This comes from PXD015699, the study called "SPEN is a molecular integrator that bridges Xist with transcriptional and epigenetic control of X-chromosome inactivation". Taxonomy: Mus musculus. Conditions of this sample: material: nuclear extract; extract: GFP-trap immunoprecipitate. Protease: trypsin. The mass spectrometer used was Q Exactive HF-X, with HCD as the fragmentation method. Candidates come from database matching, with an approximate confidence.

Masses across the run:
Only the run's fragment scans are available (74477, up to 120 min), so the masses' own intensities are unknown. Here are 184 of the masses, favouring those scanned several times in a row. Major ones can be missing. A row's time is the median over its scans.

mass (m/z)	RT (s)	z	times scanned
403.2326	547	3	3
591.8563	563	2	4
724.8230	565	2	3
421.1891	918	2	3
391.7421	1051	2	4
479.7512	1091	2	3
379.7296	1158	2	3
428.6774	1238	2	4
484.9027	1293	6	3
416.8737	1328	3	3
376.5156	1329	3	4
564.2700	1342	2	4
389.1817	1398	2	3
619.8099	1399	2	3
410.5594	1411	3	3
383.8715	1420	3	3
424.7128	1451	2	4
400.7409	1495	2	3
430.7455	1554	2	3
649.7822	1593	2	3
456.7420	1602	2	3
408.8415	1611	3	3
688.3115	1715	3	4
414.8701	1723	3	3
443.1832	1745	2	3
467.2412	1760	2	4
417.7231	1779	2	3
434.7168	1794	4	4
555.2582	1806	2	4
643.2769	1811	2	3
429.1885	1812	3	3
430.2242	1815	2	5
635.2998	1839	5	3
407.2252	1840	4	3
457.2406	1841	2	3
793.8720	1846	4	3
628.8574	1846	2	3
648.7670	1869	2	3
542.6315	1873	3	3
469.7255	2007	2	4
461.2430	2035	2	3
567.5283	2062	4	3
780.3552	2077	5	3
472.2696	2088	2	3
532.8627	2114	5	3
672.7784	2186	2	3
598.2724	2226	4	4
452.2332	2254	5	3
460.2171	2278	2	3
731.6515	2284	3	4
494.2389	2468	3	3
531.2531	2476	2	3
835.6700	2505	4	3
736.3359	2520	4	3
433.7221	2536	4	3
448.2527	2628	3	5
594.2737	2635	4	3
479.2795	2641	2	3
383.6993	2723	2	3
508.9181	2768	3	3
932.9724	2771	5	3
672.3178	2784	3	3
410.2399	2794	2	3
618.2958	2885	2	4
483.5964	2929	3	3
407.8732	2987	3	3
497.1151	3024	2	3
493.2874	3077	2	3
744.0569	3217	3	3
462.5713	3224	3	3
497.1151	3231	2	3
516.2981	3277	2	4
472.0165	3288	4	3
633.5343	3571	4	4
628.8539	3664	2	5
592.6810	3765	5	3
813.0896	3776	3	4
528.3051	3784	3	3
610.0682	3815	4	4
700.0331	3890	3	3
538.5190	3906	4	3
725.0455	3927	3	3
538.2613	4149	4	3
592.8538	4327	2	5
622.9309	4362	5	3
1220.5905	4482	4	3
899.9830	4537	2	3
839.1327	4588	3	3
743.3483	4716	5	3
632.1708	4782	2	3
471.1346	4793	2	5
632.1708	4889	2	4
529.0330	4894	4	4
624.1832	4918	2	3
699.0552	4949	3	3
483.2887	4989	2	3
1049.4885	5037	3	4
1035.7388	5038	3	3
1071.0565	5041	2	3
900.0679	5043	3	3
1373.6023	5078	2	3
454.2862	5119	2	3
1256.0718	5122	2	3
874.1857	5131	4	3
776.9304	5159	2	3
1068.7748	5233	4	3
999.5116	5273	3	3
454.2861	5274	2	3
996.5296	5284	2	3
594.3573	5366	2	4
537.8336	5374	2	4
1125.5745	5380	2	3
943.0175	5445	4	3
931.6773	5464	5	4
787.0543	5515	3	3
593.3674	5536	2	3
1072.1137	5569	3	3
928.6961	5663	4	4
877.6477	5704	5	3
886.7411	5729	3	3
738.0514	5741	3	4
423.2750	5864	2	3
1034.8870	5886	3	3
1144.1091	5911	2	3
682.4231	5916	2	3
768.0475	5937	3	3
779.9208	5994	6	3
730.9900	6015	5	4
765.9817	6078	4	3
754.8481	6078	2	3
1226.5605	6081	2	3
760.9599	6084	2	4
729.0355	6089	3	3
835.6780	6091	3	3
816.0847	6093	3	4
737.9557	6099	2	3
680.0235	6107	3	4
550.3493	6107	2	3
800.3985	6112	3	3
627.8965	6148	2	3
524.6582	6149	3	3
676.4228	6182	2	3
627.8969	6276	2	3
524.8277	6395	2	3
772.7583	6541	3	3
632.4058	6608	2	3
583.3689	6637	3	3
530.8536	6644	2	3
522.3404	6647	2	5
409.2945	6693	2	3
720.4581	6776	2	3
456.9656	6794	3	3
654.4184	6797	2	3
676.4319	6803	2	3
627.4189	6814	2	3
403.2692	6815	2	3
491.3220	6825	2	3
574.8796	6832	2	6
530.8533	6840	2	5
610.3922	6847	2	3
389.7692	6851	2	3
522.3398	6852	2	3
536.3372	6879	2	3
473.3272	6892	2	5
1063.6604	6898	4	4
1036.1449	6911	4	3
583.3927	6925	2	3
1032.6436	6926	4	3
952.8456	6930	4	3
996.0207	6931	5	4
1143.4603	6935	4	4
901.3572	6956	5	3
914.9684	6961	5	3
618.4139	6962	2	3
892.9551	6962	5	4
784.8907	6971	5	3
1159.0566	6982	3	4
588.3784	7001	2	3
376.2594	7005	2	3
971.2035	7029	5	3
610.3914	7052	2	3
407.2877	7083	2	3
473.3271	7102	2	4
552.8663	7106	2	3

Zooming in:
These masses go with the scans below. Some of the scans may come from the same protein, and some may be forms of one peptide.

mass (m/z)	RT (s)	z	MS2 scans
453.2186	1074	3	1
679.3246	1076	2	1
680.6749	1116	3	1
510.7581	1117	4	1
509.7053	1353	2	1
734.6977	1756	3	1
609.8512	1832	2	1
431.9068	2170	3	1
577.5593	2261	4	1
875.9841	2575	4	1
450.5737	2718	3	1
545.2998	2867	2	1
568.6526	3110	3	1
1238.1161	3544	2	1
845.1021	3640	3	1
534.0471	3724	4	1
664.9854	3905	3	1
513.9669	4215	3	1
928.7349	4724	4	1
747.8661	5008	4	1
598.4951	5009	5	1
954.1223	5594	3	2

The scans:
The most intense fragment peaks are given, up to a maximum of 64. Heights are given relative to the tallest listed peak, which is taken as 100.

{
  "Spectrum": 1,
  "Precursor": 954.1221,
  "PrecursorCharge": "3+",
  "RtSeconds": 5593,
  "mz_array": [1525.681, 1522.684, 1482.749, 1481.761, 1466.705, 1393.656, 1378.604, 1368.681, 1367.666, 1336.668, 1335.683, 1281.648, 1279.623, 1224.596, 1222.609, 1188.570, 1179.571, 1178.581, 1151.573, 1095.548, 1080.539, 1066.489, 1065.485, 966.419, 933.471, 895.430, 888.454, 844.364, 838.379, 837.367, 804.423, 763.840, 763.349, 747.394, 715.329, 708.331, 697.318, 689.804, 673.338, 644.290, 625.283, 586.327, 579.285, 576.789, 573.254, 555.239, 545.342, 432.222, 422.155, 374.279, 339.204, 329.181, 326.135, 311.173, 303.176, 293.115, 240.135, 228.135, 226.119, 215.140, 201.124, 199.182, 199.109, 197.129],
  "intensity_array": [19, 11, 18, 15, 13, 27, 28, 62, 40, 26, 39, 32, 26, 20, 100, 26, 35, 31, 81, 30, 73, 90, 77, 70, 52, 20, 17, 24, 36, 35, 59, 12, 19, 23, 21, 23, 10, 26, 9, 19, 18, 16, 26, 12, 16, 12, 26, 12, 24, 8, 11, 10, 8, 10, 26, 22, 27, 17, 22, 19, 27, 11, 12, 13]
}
Assignment: EDEKAAAEIYEEFLAAFEGSDGNKVK
Confidence: very strong, 99%
Annotated peaks: internal-EKA-H2O 311.173, internal-EKA 329.181, y3 374.279, internal-YEE 422.155, y5 545.342, b5-H2O 555.239, b5 573.254, b11++ 625.283, b6 644.290, b12++ 689.804, b7-H2O 697.318, b7 715.329, y7 747.394, b13++ 763.349, y8 804.423, b8 844.364, y9 933.471, y10 1080.539, y11 1151.573, y12 1222.609, y13 1335.683, b12 1378.604, y14 1482.749, b13 1525.681

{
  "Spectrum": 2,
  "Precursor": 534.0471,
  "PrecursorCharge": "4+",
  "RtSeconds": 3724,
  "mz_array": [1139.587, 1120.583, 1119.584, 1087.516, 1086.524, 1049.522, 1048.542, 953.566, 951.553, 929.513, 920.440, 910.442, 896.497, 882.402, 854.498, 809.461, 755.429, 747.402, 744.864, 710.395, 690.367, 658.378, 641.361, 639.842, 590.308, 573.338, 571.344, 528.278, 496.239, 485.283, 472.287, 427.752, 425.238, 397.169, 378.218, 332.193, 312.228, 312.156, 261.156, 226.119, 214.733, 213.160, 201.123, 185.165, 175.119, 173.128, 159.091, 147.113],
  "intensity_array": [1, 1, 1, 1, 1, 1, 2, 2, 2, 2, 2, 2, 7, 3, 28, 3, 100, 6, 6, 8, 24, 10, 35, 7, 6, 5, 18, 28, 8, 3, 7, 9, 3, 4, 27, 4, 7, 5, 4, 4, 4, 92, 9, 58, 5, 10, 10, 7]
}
Assignment: RLEELITVFREEASKANK
Confidence: very strong, 99%
Annotated peaks: y1 147.113, y2 261.156, y3 332.193, b4 528.278, y10++ 590.308, y11++ 639.842, b5 641.361, y12++ 690.367, y7 747.402
Likely interfering peptide: LVVPSPDVLK/2 at m/z 533.83, with b2 213.160, b3 312.228, y5 571.344, y6 658.378, y7 755.429, y8 854.498, y9 953.566

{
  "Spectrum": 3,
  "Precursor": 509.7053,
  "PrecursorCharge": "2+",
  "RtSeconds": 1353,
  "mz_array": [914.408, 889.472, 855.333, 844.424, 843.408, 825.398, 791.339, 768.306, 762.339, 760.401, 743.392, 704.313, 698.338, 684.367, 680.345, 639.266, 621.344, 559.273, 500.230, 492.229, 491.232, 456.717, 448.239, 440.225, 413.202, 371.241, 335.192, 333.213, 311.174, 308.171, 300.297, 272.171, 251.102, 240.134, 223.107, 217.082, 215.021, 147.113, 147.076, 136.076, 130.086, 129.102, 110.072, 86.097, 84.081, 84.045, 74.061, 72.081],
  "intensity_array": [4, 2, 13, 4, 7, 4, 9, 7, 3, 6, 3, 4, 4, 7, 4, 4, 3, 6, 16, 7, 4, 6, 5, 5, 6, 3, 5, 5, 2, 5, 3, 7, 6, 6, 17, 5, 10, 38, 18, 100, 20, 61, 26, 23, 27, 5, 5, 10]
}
Assignment: YSEM[Oxidation]SEEK
Confidence: very strong, 99%
Annotated peaks: imm(E-H2O) 84.045, imm(K-NH3) 84.081, y1-H2O 129.102, y1-NH3 130.086, imm(Y) 136.076, y1 147.113, a2 223.107, b2 251.102, y4 492.229, y5 639.266, y6-CH4SO 704.313, y6 768.306, y7-CH4SO 791.339, y7 855.333

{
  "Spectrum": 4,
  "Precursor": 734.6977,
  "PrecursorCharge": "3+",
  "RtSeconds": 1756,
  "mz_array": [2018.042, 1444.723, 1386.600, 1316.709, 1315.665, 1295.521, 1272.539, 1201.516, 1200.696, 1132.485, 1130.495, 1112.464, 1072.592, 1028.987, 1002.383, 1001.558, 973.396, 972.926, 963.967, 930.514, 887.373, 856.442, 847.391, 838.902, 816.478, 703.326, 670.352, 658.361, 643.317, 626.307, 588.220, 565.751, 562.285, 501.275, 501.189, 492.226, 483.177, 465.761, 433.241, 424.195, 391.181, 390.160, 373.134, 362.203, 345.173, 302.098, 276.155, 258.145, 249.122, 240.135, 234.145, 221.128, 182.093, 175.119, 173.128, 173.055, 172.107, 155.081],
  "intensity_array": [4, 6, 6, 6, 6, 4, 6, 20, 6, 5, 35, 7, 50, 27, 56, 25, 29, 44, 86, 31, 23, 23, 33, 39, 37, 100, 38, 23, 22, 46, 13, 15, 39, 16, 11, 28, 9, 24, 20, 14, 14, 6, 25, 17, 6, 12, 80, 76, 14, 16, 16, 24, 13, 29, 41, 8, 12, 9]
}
Assignment: TFVRGGVVNAAKDEHETDEK
Confidence: very strong, 99%
Annotated peaks: a2 221.128, b2 249.122, y2-H2O 258.145, y2 276.155, y3 391.181, b9++ 465.761, y4 492.226, b10++ 501.275, y9++ 565.751, b13++ 658.361, b8 816.478, y7 887.373, b9 930.514, b18++ 963.967, b10 1001.558, y8 1002.383, b11 1072.592, y9-H2O 1112.464, y9 1130.495, b12 1200.696, y10 1201.516, y12 1386.600

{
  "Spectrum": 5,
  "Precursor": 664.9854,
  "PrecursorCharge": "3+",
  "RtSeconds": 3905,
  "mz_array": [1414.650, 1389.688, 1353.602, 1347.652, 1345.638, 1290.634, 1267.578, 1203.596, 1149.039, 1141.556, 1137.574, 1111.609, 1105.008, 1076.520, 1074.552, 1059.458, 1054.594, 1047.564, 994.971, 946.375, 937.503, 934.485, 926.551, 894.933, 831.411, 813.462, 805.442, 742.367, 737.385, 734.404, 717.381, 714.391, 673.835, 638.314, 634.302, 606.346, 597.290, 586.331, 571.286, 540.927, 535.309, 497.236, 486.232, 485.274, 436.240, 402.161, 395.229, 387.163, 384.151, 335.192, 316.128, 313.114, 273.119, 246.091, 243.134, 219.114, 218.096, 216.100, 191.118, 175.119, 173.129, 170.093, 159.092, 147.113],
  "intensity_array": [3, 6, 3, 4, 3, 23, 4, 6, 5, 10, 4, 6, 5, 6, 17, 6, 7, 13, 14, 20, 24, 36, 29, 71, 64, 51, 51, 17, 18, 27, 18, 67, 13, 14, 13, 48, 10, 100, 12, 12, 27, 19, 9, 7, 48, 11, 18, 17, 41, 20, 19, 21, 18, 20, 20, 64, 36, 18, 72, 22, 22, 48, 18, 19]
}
Assignment: WEAVDESELEAQAVTTSK
Confidence: very strong, 99%
Annotated peaks: y1 147.113, imm(W) 159.092, b2 316.128, y3 335.192, b3 387.163, y4 436.240, b4 486.232, y5 535.309, y6 606.346, y7-NH3 717.381, y7 734.404, y8 805.442, y17-H2O++ 894.933, y9 934.485, b8 946.375, y10 1047.564, b9 1059.458
Likely interfering peptide: FAIGSQVSEHSIVQDFTK/3 at m/z 665.01, with b2 219.114, y3 395.229, y5 638.314, y6 737.385, y8 937.503, y9 1074.552, y10 1203.596, y11 1290.634

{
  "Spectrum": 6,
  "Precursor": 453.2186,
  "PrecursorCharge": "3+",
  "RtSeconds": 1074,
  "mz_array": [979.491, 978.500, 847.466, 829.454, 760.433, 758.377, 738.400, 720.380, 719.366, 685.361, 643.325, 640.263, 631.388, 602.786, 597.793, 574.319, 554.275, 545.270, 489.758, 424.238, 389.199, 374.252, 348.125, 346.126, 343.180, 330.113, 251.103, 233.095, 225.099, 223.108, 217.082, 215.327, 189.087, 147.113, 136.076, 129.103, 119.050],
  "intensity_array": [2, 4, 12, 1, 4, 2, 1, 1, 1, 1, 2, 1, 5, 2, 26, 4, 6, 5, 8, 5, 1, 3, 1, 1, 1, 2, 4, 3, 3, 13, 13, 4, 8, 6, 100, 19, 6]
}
Against scan 3, this peptide measures about 339.24 Da heavier. The peaks in common include that scan's b2 and y1. Moved by the same mass: that scan's y5 to 978.500 (y8 here).
Assignment: YSEMSEEKRAK
Confidence: very strong, 99%
Annotated peaks: y1-H2O 129.103, imm(Y) 136.076, y1 147.113, internal-SE-CO 189.087, internal-SE 217.082, a2 223.108, b2-H2O 233.095, b2 251.103, internal-SEM-H2O 330.113, internal-SEE 346.126, internal-SEM 348.125, y3 374.252, y7++ 424.238, y8++ 489.758, y9-H2O++ 545.270, y9++ 554.275, y10++ 597.793, y5 631.388, y6 760.433, y7-H2O 829.454, y7 847.466, y8 978.500

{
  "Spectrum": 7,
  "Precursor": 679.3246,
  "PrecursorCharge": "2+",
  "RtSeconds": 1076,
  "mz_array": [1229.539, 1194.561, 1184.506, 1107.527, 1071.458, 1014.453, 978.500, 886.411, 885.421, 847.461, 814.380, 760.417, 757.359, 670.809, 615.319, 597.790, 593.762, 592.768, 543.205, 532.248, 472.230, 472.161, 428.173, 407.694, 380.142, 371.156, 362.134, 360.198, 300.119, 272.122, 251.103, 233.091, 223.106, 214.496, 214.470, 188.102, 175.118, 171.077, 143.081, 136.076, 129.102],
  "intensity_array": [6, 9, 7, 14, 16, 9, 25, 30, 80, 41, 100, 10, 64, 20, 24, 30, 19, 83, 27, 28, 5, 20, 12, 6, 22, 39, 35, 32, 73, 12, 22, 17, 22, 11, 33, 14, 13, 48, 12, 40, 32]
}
Same neutral mass as scan 6, at another charge and at about the same time. Shared peaks include scan 6's b2, y6, y7, y8 and y10++.
Assignment: YSEMSEEKRAK
Confidence: very strong, 99%
Annotated peaks: y1-H2O 129.102, imm(Y) 136.076, a2 223.106, b2-H2O 233.091, b2 251.103, b3-H2O 362.134, b3 380.142, y10++ 597.790, p-NH3++ 670.809, y6 760.417, y7 847.461, y8 978.500, y9 1107.527, y10 1194.561

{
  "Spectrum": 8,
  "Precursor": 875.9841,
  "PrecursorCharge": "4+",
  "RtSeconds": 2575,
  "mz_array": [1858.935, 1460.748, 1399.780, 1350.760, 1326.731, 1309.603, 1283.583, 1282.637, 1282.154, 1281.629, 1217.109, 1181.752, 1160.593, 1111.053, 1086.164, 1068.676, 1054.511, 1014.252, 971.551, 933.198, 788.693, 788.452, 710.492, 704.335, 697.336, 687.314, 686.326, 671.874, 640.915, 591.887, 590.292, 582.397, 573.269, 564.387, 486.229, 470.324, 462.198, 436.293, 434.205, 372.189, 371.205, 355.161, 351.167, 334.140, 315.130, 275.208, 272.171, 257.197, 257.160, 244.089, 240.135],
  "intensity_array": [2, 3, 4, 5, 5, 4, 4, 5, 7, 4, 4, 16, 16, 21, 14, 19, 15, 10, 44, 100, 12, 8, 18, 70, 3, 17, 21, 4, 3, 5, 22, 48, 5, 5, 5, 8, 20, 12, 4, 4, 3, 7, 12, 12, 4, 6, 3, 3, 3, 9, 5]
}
Assignment: FADQKNPPNQSSNERPPSLLVIETKKPPLKK
Confidence: strong, 90%
Annotated peaks: internal-QK 257.160, y2-H2O 257.197, y2 275.208, internal-ADQ 315.130, b3 334.140, internal-QKN 371.205, internal-DQK 372.189, a4 434.205, internal-KPPL 436.293, b4 462.198, y8++ 470.324, internal-DQKN 486.229, b5-NH3 573.269, y5 582.397, b5 590.292, y11++ 640.915, b6-H2O 686.326, b6-NH3 687.314, b6 704.335, y6 710.492, y25+++ 933.198, b19++ 1054.511, y9 1068.676, b20++ 1111.053, b21++ 1160.593, y10 1181.752, y24++ 1350.760

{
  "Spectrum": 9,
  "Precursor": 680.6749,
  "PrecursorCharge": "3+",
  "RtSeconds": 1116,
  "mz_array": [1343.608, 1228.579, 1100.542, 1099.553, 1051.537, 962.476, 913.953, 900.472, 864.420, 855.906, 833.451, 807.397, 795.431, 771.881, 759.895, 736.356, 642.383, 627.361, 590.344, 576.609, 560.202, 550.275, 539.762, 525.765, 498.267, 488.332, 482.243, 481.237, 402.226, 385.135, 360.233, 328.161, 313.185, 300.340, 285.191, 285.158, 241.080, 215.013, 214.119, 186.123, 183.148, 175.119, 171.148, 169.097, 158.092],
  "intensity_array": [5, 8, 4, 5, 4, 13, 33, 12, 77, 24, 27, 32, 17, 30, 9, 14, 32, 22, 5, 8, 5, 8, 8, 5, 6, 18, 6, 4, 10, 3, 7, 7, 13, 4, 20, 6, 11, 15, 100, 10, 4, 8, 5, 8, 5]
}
Assignment: GGVVNAAKDEHETDEKRGK
Confidence: very strong, 99%
Annotated peaks: a3 186.123, b3 214.119, a4 285.191, b4 313.185, y3 360.233, b6-NH3 481.237, y4 488.332, b6 498.267, b11++ 539.762, y9++ 550.275, y12++ 736.356, y13++ 771.881, y14++ 807.397, y7 833.451, y15-NH3++ 855.906, y15++ 864.420, y16++ 913.953, y8 962.476, y9 1099.553, y10 1228.579, y11 1343.608

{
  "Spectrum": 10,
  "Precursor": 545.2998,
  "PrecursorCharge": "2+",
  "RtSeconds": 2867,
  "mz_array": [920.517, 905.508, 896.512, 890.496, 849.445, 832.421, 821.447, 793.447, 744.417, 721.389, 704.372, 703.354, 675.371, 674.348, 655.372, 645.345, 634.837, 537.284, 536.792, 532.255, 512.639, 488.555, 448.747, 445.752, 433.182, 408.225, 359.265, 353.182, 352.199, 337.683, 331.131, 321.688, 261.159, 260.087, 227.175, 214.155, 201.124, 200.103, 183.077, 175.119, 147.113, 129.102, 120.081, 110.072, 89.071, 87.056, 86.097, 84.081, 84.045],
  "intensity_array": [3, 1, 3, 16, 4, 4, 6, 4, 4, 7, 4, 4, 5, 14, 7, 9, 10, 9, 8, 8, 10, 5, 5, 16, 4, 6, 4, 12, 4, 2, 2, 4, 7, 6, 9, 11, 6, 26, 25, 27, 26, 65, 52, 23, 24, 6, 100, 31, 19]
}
Assignment: AQPGDYVLVK
Confidence: moderate, 65%
Annotated peaks: imm(Q-NH3) 84.045, imm(K-NH3) 84.081, imm(L/I) 86.097, y1-H2O 129.102, y1 147.113, b2-NH3 183.077, b2 200.103, y3 359.265, y8++ 445.752, p-NH3++ 536.792, y7 793.447, y8 890.496

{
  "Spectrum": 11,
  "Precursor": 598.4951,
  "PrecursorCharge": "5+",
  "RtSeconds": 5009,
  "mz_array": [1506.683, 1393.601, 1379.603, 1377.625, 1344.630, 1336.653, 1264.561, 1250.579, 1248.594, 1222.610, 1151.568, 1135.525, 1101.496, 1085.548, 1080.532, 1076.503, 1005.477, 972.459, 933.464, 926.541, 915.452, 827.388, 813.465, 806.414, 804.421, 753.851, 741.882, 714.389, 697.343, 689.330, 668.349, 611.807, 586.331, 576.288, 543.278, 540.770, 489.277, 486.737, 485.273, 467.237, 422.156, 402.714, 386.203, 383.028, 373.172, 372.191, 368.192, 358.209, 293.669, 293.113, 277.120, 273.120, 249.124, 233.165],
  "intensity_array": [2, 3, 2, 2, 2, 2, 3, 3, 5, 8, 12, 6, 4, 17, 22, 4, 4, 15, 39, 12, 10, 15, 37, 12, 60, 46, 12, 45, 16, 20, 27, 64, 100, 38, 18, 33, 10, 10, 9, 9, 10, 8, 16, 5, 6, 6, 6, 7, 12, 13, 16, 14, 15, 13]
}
Relative to scan 1, the neutral mass is about 128.09 Da heavier. The peaks in common include scan 1's y8, y9, y10, y11 and y12. Moved by the same mass, divided by the ion's charge: that scan's b8 to 972.459 (b9 here), b11++ to 689.330 (b12++ here), b12 to 1506.683 (b13 here), b12++ to 753.851 (b13++ here), b13++ to 827.388 (b14++ here).
Assignment: KEDEKAAAEIYEEFLAAFEGSDGNKVK
Confidence: strong, 90%
Annotated peaks: internal-EF-CO 249.124, internal-EF 277.120, internal-YE 293.113, b3 373.172, y8++ 402.714, internal-YEE 422.156, y9++ 467.237, b9++ 486.737, y10++ 540.770, b10++ 543.278, y11++ 576.288, y12++ 611.807, y13++ 668.349, b12++ 689.330, y14++ 741.882, b13++ 753.851, y8 804.421, b14++ 827.388, y9-H2O 915.452, y9 933.464, b9 972.459, y10 1080.532, b10 1085.548, y11 1151.568, y12 1222.610, b13 1506.683

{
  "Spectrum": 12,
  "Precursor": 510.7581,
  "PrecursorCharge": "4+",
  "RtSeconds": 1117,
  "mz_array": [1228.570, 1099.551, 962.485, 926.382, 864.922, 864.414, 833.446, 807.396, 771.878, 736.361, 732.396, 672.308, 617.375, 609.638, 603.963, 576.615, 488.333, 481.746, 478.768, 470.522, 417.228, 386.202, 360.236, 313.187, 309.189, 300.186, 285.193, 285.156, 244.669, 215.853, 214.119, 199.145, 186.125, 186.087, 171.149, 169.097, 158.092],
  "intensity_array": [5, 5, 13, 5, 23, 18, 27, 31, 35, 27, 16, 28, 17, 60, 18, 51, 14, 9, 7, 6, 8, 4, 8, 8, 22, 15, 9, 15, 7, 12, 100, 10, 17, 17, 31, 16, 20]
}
Same neutral mass as scan 9, at another charge and at about the same time. Shared peaks include scan 9's y4, y7, y8, y9, y12++, y13++, y14++ and y15++.
Assignment: GGVVNAAKDEHETDEKRGK
Confidence: very strong, 99%
Annotated peaks: internal-NA-CO 158.092, internal-VV-CO 171.149, internal-NA 186.087, a3 186.125, internal-VV 199.145, b3 214.119, y4++ 244.669, internal-VNA 285.156, a4 285.193, y5-H2O++ 300.186, y5++ 309.189, b4 313.187, y3 360.236, internal-AAKD 386.202, y7++ 417.228, y8++ 481.746, y4 488.333, y15+++ 576.615, y16+++ 609.638, y5 617.375, y11++ 672.308, y6 732.396, y12++ 736.361, y13++ 771.878, y14++ 807.396, y7 833.446, y15++ 864.414, y15++ isotope 864.922, y8 962.485, y9 1099.551

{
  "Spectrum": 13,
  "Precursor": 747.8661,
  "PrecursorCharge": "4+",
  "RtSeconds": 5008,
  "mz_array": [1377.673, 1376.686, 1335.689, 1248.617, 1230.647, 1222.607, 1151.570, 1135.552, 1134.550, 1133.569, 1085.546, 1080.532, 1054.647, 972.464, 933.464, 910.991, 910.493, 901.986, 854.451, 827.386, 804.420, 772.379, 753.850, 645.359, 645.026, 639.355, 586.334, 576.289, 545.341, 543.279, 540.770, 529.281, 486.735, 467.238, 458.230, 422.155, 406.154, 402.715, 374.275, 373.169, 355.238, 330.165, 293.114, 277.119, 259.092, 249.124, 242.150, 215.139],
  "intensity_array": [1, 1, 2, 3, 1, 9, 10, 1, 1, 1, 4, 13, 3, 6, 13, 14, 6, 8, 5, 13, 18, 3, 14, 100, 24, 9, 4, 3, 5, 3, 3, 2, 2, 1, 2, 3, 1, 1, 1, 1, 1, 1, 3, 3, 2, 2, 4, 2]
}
Same neutral mass as scan 11, in a different charge state and at about the same time. The peaks in common include that scan's y8++, y9, y9++, y10, y10++, y11, y11++ and y12.
Assignment: KEDEKAAAEIYEEFLAAFEGSDGNKVK
Confidence: very strong, 99%
Annotated peaks: b3 373.169, y3 374.275, y8++ 402.715, internal-YEE 422.155, y9-H2O++ 458.230, y9++ 467.238, b9++ 486.735, y10++ 540.770, b10++ 543.279, y5 545.341, y11++ 576.289, b13++ 753.850, b7 772.379, y8 804.420, b14++ 827.386, y9 933.464, b9 972.464, y10 1080.532, b10 1085.546, y11-H2O 1133.569, y11-NH3 1134.550, y21-H2O++ 1135.552, y11 1151.570, y12 1222.607, b11 1248.617, y13 1335.689

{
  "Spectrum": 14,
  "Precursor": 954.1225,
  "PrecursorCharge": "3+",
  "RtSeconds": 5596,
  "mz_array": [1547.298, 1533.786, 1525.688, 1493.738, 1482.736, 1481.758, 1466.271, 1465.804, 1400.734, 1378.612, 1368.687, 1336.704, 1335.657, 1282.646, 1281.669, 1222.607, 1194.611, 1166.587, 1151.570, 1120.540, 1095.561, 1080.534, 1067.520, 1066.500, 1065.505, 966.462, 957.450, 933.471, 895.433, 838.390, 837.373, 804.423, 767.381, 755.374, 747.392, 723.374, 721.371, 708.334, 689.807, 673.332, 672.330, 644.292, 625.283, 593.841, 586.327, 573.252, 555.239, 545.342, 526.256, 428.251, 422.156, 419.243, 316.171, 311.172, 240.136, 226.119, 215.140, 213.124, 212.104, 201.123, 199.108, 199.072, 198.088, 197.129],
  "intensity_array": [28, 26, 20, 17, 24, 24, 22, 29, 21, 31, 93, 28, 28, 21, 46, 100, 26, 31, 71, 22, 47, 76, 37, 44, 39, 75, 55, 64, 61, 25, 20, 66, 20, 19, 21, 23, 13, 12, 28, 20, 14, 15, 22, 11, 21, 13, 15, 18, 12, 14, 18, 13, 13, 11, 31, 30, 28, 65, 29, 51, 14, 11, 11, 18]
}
Same precursor as scan 1 and at about the same time. Recurring here: that scan's b13, y5, y7, y8, y9, y10, y11 and y12.
Assignment: EDEKAAAEIYEEFLAAFEGSDGNKVK
Confidence: very strong, 99%
Annotated peaks: internal-YEE 422.156, y5 545.342, b5-H2O 555.239, b5 573.252, b11++ 625.283, b6 644.292, b12++ 689.807, y7 747.392, y8 804.423, y9 933.471, b9 957.450, y10 1080.534, y11 1151.570, y12 1222.607, b12 1378.612, b13 1525.688

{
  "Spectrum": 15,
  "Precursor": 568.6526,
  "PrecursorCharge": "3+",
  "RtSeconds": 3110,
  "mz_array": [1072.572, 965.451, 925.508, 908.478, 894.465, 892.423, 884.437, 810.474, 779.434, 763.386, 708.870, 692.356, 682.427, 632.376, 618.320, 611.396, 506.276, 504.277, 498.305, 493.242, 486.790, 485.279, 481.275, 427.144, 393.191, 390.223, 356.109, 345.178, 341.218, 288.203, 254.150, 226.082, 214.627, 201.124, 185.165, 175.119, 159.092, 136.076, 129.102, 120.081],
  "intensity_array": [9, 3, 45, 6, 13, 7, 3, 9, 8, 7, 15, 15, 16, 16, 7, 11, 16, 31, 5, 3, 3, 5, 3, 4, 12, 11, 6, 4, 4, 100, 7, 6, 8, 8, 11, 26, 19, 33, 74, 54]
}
Assignment: LVREIAQDFKTDLR
Confidence: very strong, 99%
Annotated peaks: imm(F) 120.081, y1 175.119, a2 185.165, y2 288.203, internal-KTD 345.178, y6++ 390.223, b4-NH3 481.275, b4 498.305, y4 504.277, b5 611.396, y5 632.376, b6 682.427, b12++ 708.870, y6 779.434, b7 810.474, y7 894.465, b8-NH3 908.478, b8 925.508, b9 1072.572

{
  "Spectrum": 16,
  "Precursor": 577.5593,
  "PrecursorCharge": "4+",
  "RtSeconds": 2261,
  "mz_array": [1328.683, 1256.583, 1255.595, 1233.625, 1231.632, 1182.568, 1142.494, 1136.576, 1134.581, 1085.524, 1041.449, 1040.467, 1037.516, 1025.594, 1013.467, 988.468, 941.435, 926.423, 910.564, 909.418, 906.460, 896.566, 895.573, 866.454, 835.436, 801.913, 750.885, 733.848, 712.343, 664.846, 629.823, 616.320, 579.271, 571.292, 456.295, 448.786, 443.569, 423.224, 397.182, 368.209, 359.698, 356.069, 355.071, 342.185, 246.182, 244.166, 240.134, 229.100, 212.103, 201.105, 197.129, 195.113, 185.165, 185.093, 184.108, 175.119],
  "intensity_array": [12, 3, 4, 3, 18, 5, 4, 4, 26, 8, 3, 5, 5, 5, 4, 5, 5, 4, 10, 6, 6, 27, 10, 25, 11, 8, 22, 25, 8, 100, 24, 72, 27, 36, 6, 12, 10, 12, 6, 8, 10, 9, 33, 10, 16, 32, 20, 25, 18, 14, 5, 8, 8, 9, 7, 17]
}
Assignment: LKNPNAPMLPPPKNKEDFEK
Confidence: strong, 90%
Annotated peaks: internal-PML 342.185, b7-NH3++ 359.698, b7++ 368.209, internal-NPNA 397.182, y3 423.224, y11+++ 443.569, y10++ 616.320, y11++ 664.846, y14++ 835.436, b8 866.454, y8 1037.516, y9 1134.581, y10 1231.632, y11 1328.683

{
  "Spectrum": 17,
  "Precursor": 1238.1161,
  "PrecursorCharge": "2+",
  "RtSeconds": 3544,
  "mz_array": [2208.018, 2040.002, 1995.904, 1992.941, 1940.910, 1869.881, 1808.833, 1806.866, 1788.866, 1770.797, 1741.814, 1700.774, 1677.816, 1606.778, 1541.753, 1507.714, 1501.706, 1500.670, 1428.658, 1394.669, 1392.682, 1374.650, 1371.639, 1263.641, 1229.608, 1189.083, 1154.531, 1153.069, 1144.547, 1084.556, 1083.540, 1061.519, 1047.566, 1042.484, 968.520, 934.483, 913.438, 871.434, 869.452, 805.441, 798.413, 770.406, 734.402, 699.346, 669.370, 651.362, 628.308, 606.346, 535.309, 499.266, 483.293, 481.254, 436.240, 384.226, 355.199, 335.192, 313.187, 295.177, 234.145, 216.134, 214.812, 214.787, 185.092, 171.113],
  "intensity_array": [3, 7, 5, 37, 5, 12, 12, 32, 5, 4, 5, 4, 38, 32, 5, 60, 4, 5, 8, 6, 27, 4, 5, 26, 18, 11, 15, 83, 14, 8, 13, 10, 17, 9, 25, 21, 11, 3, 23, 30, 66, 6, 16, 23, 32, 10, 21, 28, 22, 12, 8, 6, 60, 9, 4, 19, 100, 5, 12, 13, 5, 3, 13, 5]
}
Relative to scan 5, this peptide measures about 482.28 Da heavier. Shared peaks include scan 5's y3, y4, y5, y6, y7, y8, y9 and y10. Shifted by that mass: that scan's b2 to 798.413 (b7 here), b3 to 869.452 (b8 here), b4 to 968.520 (b9 here), b8 to 1428.658 (b13 here), b9 to 1541.753 (b14 here).
Assignment: VAPSKWEAVDESELEAQAVTTSK
Confidence: very strong, 99%
Annotated peaks: b2 171.113, internal-PS 185.092, y2-H2O 216.134, y2 234.145, internal-PSK-H2O 295.177, internal-PSK 313.187, y3 335.192, b4 355.199, internal-APSK 384.226, y4 436.240, b5 483.293, internal-PSKW 499.266, y5 535.309, y6 606.346, internal-PSKWE 628.308, b6-H2O 651.362, b6 669.370, internal-PSKWEA 699.346, y7 734.402, b7 798.413, y8 805.441, b8 869.452, y9 934.483, b9 968.520, y10 1047.566, b10 1083.540, y21-NH3++ 1144.547, y21++ 1153.069, p-NH3++ 1229.608, y12 1263.641, y13 1392.682, b13 1428.658, y14 1507.714, b14 1541.753, y15 1606.778, y16 1677.816, b16 1741.814, y17 1806.866, b17 1869.881, b18 1940.910, y18 1992.941, b19 2040.002

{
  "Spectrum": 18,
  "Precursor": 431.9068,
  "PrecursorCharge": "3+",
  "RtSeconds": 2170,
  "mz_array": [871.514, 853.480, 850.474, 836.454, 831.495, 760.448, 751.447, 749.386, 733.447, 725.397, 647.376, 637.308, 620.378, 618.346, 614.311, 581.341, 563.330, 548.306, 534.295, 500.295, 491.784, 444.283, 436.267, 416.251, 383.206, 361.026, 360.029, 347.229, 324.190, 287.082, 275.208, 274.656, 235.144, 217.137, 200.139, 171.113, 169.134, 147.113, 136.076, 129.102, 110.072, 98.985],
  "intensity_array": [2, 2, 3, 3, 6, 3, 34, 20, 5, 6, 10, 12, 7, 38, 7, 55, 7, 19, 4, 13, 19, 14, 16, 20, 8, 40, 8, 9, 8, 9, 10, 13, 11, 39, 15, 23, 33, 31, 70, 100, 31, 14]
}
Assignment: EAYVALVHHVR
Confidence: strong, 90%
Annotated peaks: imm(H) 110.072, imm(Y) 136.076, y4++ 274.656, y5++ 324.190, y7++ 416.251, y4 548.306, y5 647.376, y7 831.495

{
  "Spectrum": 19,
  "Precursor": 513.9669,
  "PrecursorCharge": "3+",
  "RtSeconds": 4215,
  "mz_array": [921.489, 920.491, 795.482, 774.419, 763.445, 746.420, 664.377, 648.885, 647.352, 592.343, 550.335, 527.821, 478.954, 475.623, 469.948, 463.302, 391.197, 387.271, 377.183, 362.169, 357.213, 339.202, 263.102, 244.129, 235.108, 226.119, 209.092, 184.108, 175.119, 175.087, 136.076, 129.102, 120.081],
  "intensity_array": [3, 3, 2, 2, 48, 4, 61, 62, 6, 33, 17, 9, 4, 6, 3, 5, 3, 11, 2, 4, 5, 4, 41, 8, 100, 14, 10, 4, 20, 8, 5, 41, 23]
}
Assignment: DKLEEILRGLTPR
Confidence: strong, 90%
Annotated peaks: y1 175.119, b2-H2O 226.119, b2 244.129, b3-H2O 339.202, b3 357.213, y8++ 463.302, y12+++ 475.623, y9++ 527.821, y10++ 592.343, y11++ 648.885, y7-NH3 795.482
Likely interfering peptide: DFVNYLVR/2 at m/z 513.27, with b2 263.102, b3 362.169, y3 387.271, y4 550.335, y5 664.377, y6 763.445

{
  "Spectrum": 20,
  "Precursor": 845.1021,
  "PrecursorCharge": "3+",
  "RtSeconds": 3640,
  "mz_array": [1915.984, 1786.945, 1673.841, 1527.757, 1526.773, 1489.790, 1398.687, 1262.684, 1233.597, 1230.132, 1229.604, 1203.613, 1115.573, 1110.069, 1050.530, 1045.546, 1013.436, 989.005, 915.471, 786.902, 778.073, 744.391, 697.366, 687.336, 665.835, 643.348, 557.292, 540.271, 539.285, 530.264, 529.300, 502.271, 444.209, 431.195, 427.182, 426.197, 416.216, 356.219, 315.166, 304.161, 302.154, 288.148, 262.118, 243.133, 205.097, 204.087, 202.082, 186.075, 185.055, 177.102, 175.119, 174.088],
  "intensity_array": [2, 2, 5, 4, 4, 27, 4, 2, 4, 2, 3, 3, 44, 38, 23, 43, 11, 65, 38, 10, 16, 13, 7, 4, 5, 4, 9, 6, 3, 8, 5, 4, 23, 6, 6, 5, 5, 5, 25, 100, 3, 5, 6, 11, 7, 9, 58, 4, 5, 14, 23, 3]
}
Assignment: SNLELFKEELKQIQEERDER
Confidence: very strong, 99%
Annotated peaks: a2 174.088, y1 175.119, b2-NH3 185.055, b2 202.082, internal-LE 243.133, y4++ 288.148, y2 304.161, b3 315.166, internal-LEL 356.219, a4 416.216, b4-H2O 426.197, b4-NH3 427.182, b4 444.209, a5 529.300, b5-H2O 539.285, b5-NH3 540.271, b5 557.292, y10++ 665.835, b6-NH3 687.336, y18+++ 778.073, y12++ 786.902, y15++ 989.005, y16++ 1045.546, y17++ 1110.069, b18++ 1115.573

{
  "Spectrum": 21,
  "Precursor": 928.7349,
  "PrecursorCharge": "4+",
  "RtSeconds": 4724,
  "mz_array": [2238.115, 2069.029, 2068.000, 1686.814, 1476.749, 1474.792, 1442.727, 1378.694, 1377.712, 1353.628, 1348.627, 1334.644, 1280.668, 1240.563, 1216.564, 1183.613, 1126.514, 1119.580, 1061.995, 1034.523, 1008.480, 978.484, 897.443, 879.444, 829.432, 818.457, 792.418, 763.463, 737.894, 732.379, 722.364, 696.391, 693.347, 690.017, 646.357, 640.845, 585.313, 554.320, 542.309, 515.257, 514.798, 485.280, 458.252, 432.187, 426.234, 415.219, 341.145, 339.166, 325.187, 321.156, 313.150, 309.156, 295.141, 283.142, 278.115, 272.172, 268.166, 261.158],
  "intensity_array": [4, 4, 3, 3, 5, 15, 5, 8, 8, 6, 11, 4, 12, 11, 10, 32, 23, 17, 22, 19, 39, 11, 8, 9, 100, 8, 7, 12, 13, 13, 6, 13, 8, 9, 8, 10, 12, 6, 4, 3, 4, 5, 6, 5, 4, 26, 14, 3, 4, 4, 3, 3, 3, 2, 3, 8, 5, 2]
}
Assignment: AVPIPPHPIYIPPSM[Oxidation]MEHTLPPPPSGLPFNAQPR
Confidence: weak, 50%
Next best: AVPIPPHPIYIPPSMM[Oxidation]EHTLPPPPSGLPFNAQPR (weak, 40%)
Annotated peaks (first sequence): b3 268.166, y2 272.172, internal-PPSG 339.166, y7++ 415.219, internal-PIPPH 542.309, y5 585.313, y12++ 640.845, y6 732.379, y14++ 737.894, y7 829.432, b16++ 879.444, y19-H2O++ 1034.523, b20++ 1119.580, y11 1183.613, y12 1280.668, y13 1377.712, y14 1474.792, y19-NH3 2069.029, b20 2238.115

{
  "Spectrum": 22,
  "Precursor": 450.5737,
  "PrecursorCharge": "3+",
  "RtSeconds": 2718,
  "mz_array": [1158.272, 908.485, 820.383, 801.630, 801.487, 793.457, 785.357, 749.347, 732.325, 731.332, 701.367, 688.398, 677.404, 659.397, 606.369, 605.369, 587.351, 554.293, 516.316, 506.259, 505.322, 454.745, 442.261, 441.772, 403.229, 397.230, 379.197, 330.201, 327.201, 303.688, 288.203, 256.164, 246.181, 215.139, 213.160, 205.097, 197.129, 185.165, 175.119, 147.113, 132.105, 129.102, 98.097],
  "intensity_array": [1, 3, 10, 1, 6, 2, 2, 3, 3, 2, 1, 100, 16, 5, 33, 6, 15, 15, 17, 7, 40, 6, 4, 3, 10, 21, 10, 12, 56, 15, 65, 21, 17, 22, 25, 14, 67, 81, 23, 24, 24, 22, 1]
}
Assignment: EIAQDFK[Methyl]TDLR
Confidence: strong, 95%
Annotated peaks: y1 175.119, a2 215.139, y2 288.203, y6++ 397.230, y3 403.229, y7++ 454.745, internal-DFK[Methyl]T 506.259, y9++ 554.293, y6 793.457, y7 908.485
Likely interfering peptide: VITALVER/2 at m/z 450.78, with b2 213.160, y4 516.316, y5 587.351, y6 688.398, y7 801.487

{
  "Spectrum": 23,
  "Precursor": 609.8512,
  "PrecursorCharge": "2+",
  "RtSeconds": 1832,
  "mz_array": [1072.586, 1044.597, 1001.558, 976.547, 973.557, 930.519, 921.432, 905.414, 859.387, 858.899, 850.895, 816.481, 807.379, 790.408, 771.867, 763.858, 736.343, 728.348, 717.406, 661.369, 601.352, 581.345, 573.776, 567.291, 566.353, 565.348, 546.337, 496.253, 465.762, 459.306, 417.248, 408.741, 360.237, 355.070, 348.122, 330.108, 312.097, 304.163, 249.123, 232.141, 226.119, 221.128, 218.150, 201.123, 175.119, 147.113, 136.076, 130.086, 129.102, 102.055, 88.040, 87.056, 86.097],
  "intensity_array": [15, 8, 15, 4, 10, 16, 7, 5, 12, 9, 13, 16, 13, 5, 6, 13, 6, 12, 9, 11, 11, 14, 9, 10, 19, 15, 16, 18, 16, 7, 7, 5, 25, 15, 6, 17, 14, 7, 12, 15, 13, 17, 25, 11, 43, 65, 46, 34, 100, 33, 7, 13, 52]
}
Against scan 4, the neutral mass is about 983.38 Da lighter. Recurring here: that scan's b2, b8, b9, b9++, b10 and b11. Shifted by that mass: that scan's y9 to 147.113 (y1 here).
Assignment: TFVRGGVVNAAK
Confidence: very strong, 99%
Annotated peaks: imm(N) 87.056, y1-H2O 129.102, y1-NH3 130.086, y1 147.113, y2-NH3 201.123, y2 218.150, a2 221.128, b2 249.123, b8++ 408.741, b9++ 465.762, b7 717.406, b8 816.481, b9 930.519, a10 973.557, b10 1001.558, a11 1044.597, b11 1072.586

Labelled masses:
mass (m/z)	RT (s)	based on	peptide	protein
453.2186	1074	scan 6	YSEMSEEKRAK	U2surp
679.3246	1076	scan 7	YSEMSEEKRAK	U2surp
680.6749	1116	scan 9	GGVVNAAKDEHETDEKRGK	U2surp
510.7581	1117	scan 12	GGVVNAAKDEHETDEKRGK	U2surp
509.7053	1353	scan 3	YSEM[Oxidation]SEEK	U2surp
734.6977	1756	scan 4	TFVRGGVVNAAKDEHETDEK	U2surp
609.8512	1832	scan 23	TFVRGGVVNAAK	U2surp
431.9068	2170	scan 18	EAYVALVHHVR	Cdk5rap1
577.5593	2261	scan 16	LKNPNAPMLPPPKNKEDFEK	U2surp
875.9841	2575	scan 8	FADQKNPPNQSSNERPPSLLVIETKKPPLKK	U2surp
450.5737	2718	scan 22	EIAQDFK[Methyl]TDLR	H3c1 (or a close relative)
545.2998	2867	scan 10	AQPGDYVLVK (uncertain)	Cdk5rap1, if the peptide is right
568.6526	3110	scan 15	LVREIAQDFKTDLR	H3c1 (or a close relative)
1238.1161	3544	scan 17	VAPSKWEAVDESELEAQAVTTSK	U2surp
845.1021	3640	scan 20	SNLELFKEELKQIQEERDER	U2surp
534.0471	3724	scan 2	RLEELITVFREEASKANK	Cdk5rap1
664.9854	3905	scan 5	WEAVDESELEAQAVTTSK	U2surp
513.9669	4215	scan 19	DKLEEILRGLTPR	U2surp
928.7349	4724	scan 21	AVPIPPHPIYIPPSM[Oxidation]MEHTLPPPPSGLPFNAQPR (site uncertain)	U2surp
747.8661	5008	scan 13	KEDEKAAAEIYEEFLAAFEGSDGNKVK	U2surp
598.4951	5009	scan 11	KEDEKAAAEIYEEFLAAFEGSDGNKVK	U2surp
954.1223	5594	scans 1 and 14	EDEKAAAEIYEEFLAAFEGSDGNKVK	U2surp

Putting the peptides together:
- Scans 1, 3, 4, 5, 6, 7, 8, 9, 11, 12, 13, 14, 16, 17, 19, 20, 21 and 23: 14 peptides of U2 snRNP-associated SURP motif-containing protein (U2surp, Q6NV83). These scans cover residues 107-156, 164-194, 202-221, 355-388, 391-410, 540-552, 756-778 and 833-843 of its 1029 residues.
- Scans 2 and 18: 2 peptides of Mitochondrial tRNA methylthiotransferase CDK5RAP1 (Cdk5rap1, Q8BTW8). These scans cover residues 405-415 and 483-500 of its 588 residues. Scan 10 may belong here too.
- Scans 15 and 22: 2 peptides of Histone H3.1 (H3c1, P68433). These scans cover residues 71-84 of its 136 residues. Each could also come from a close relative.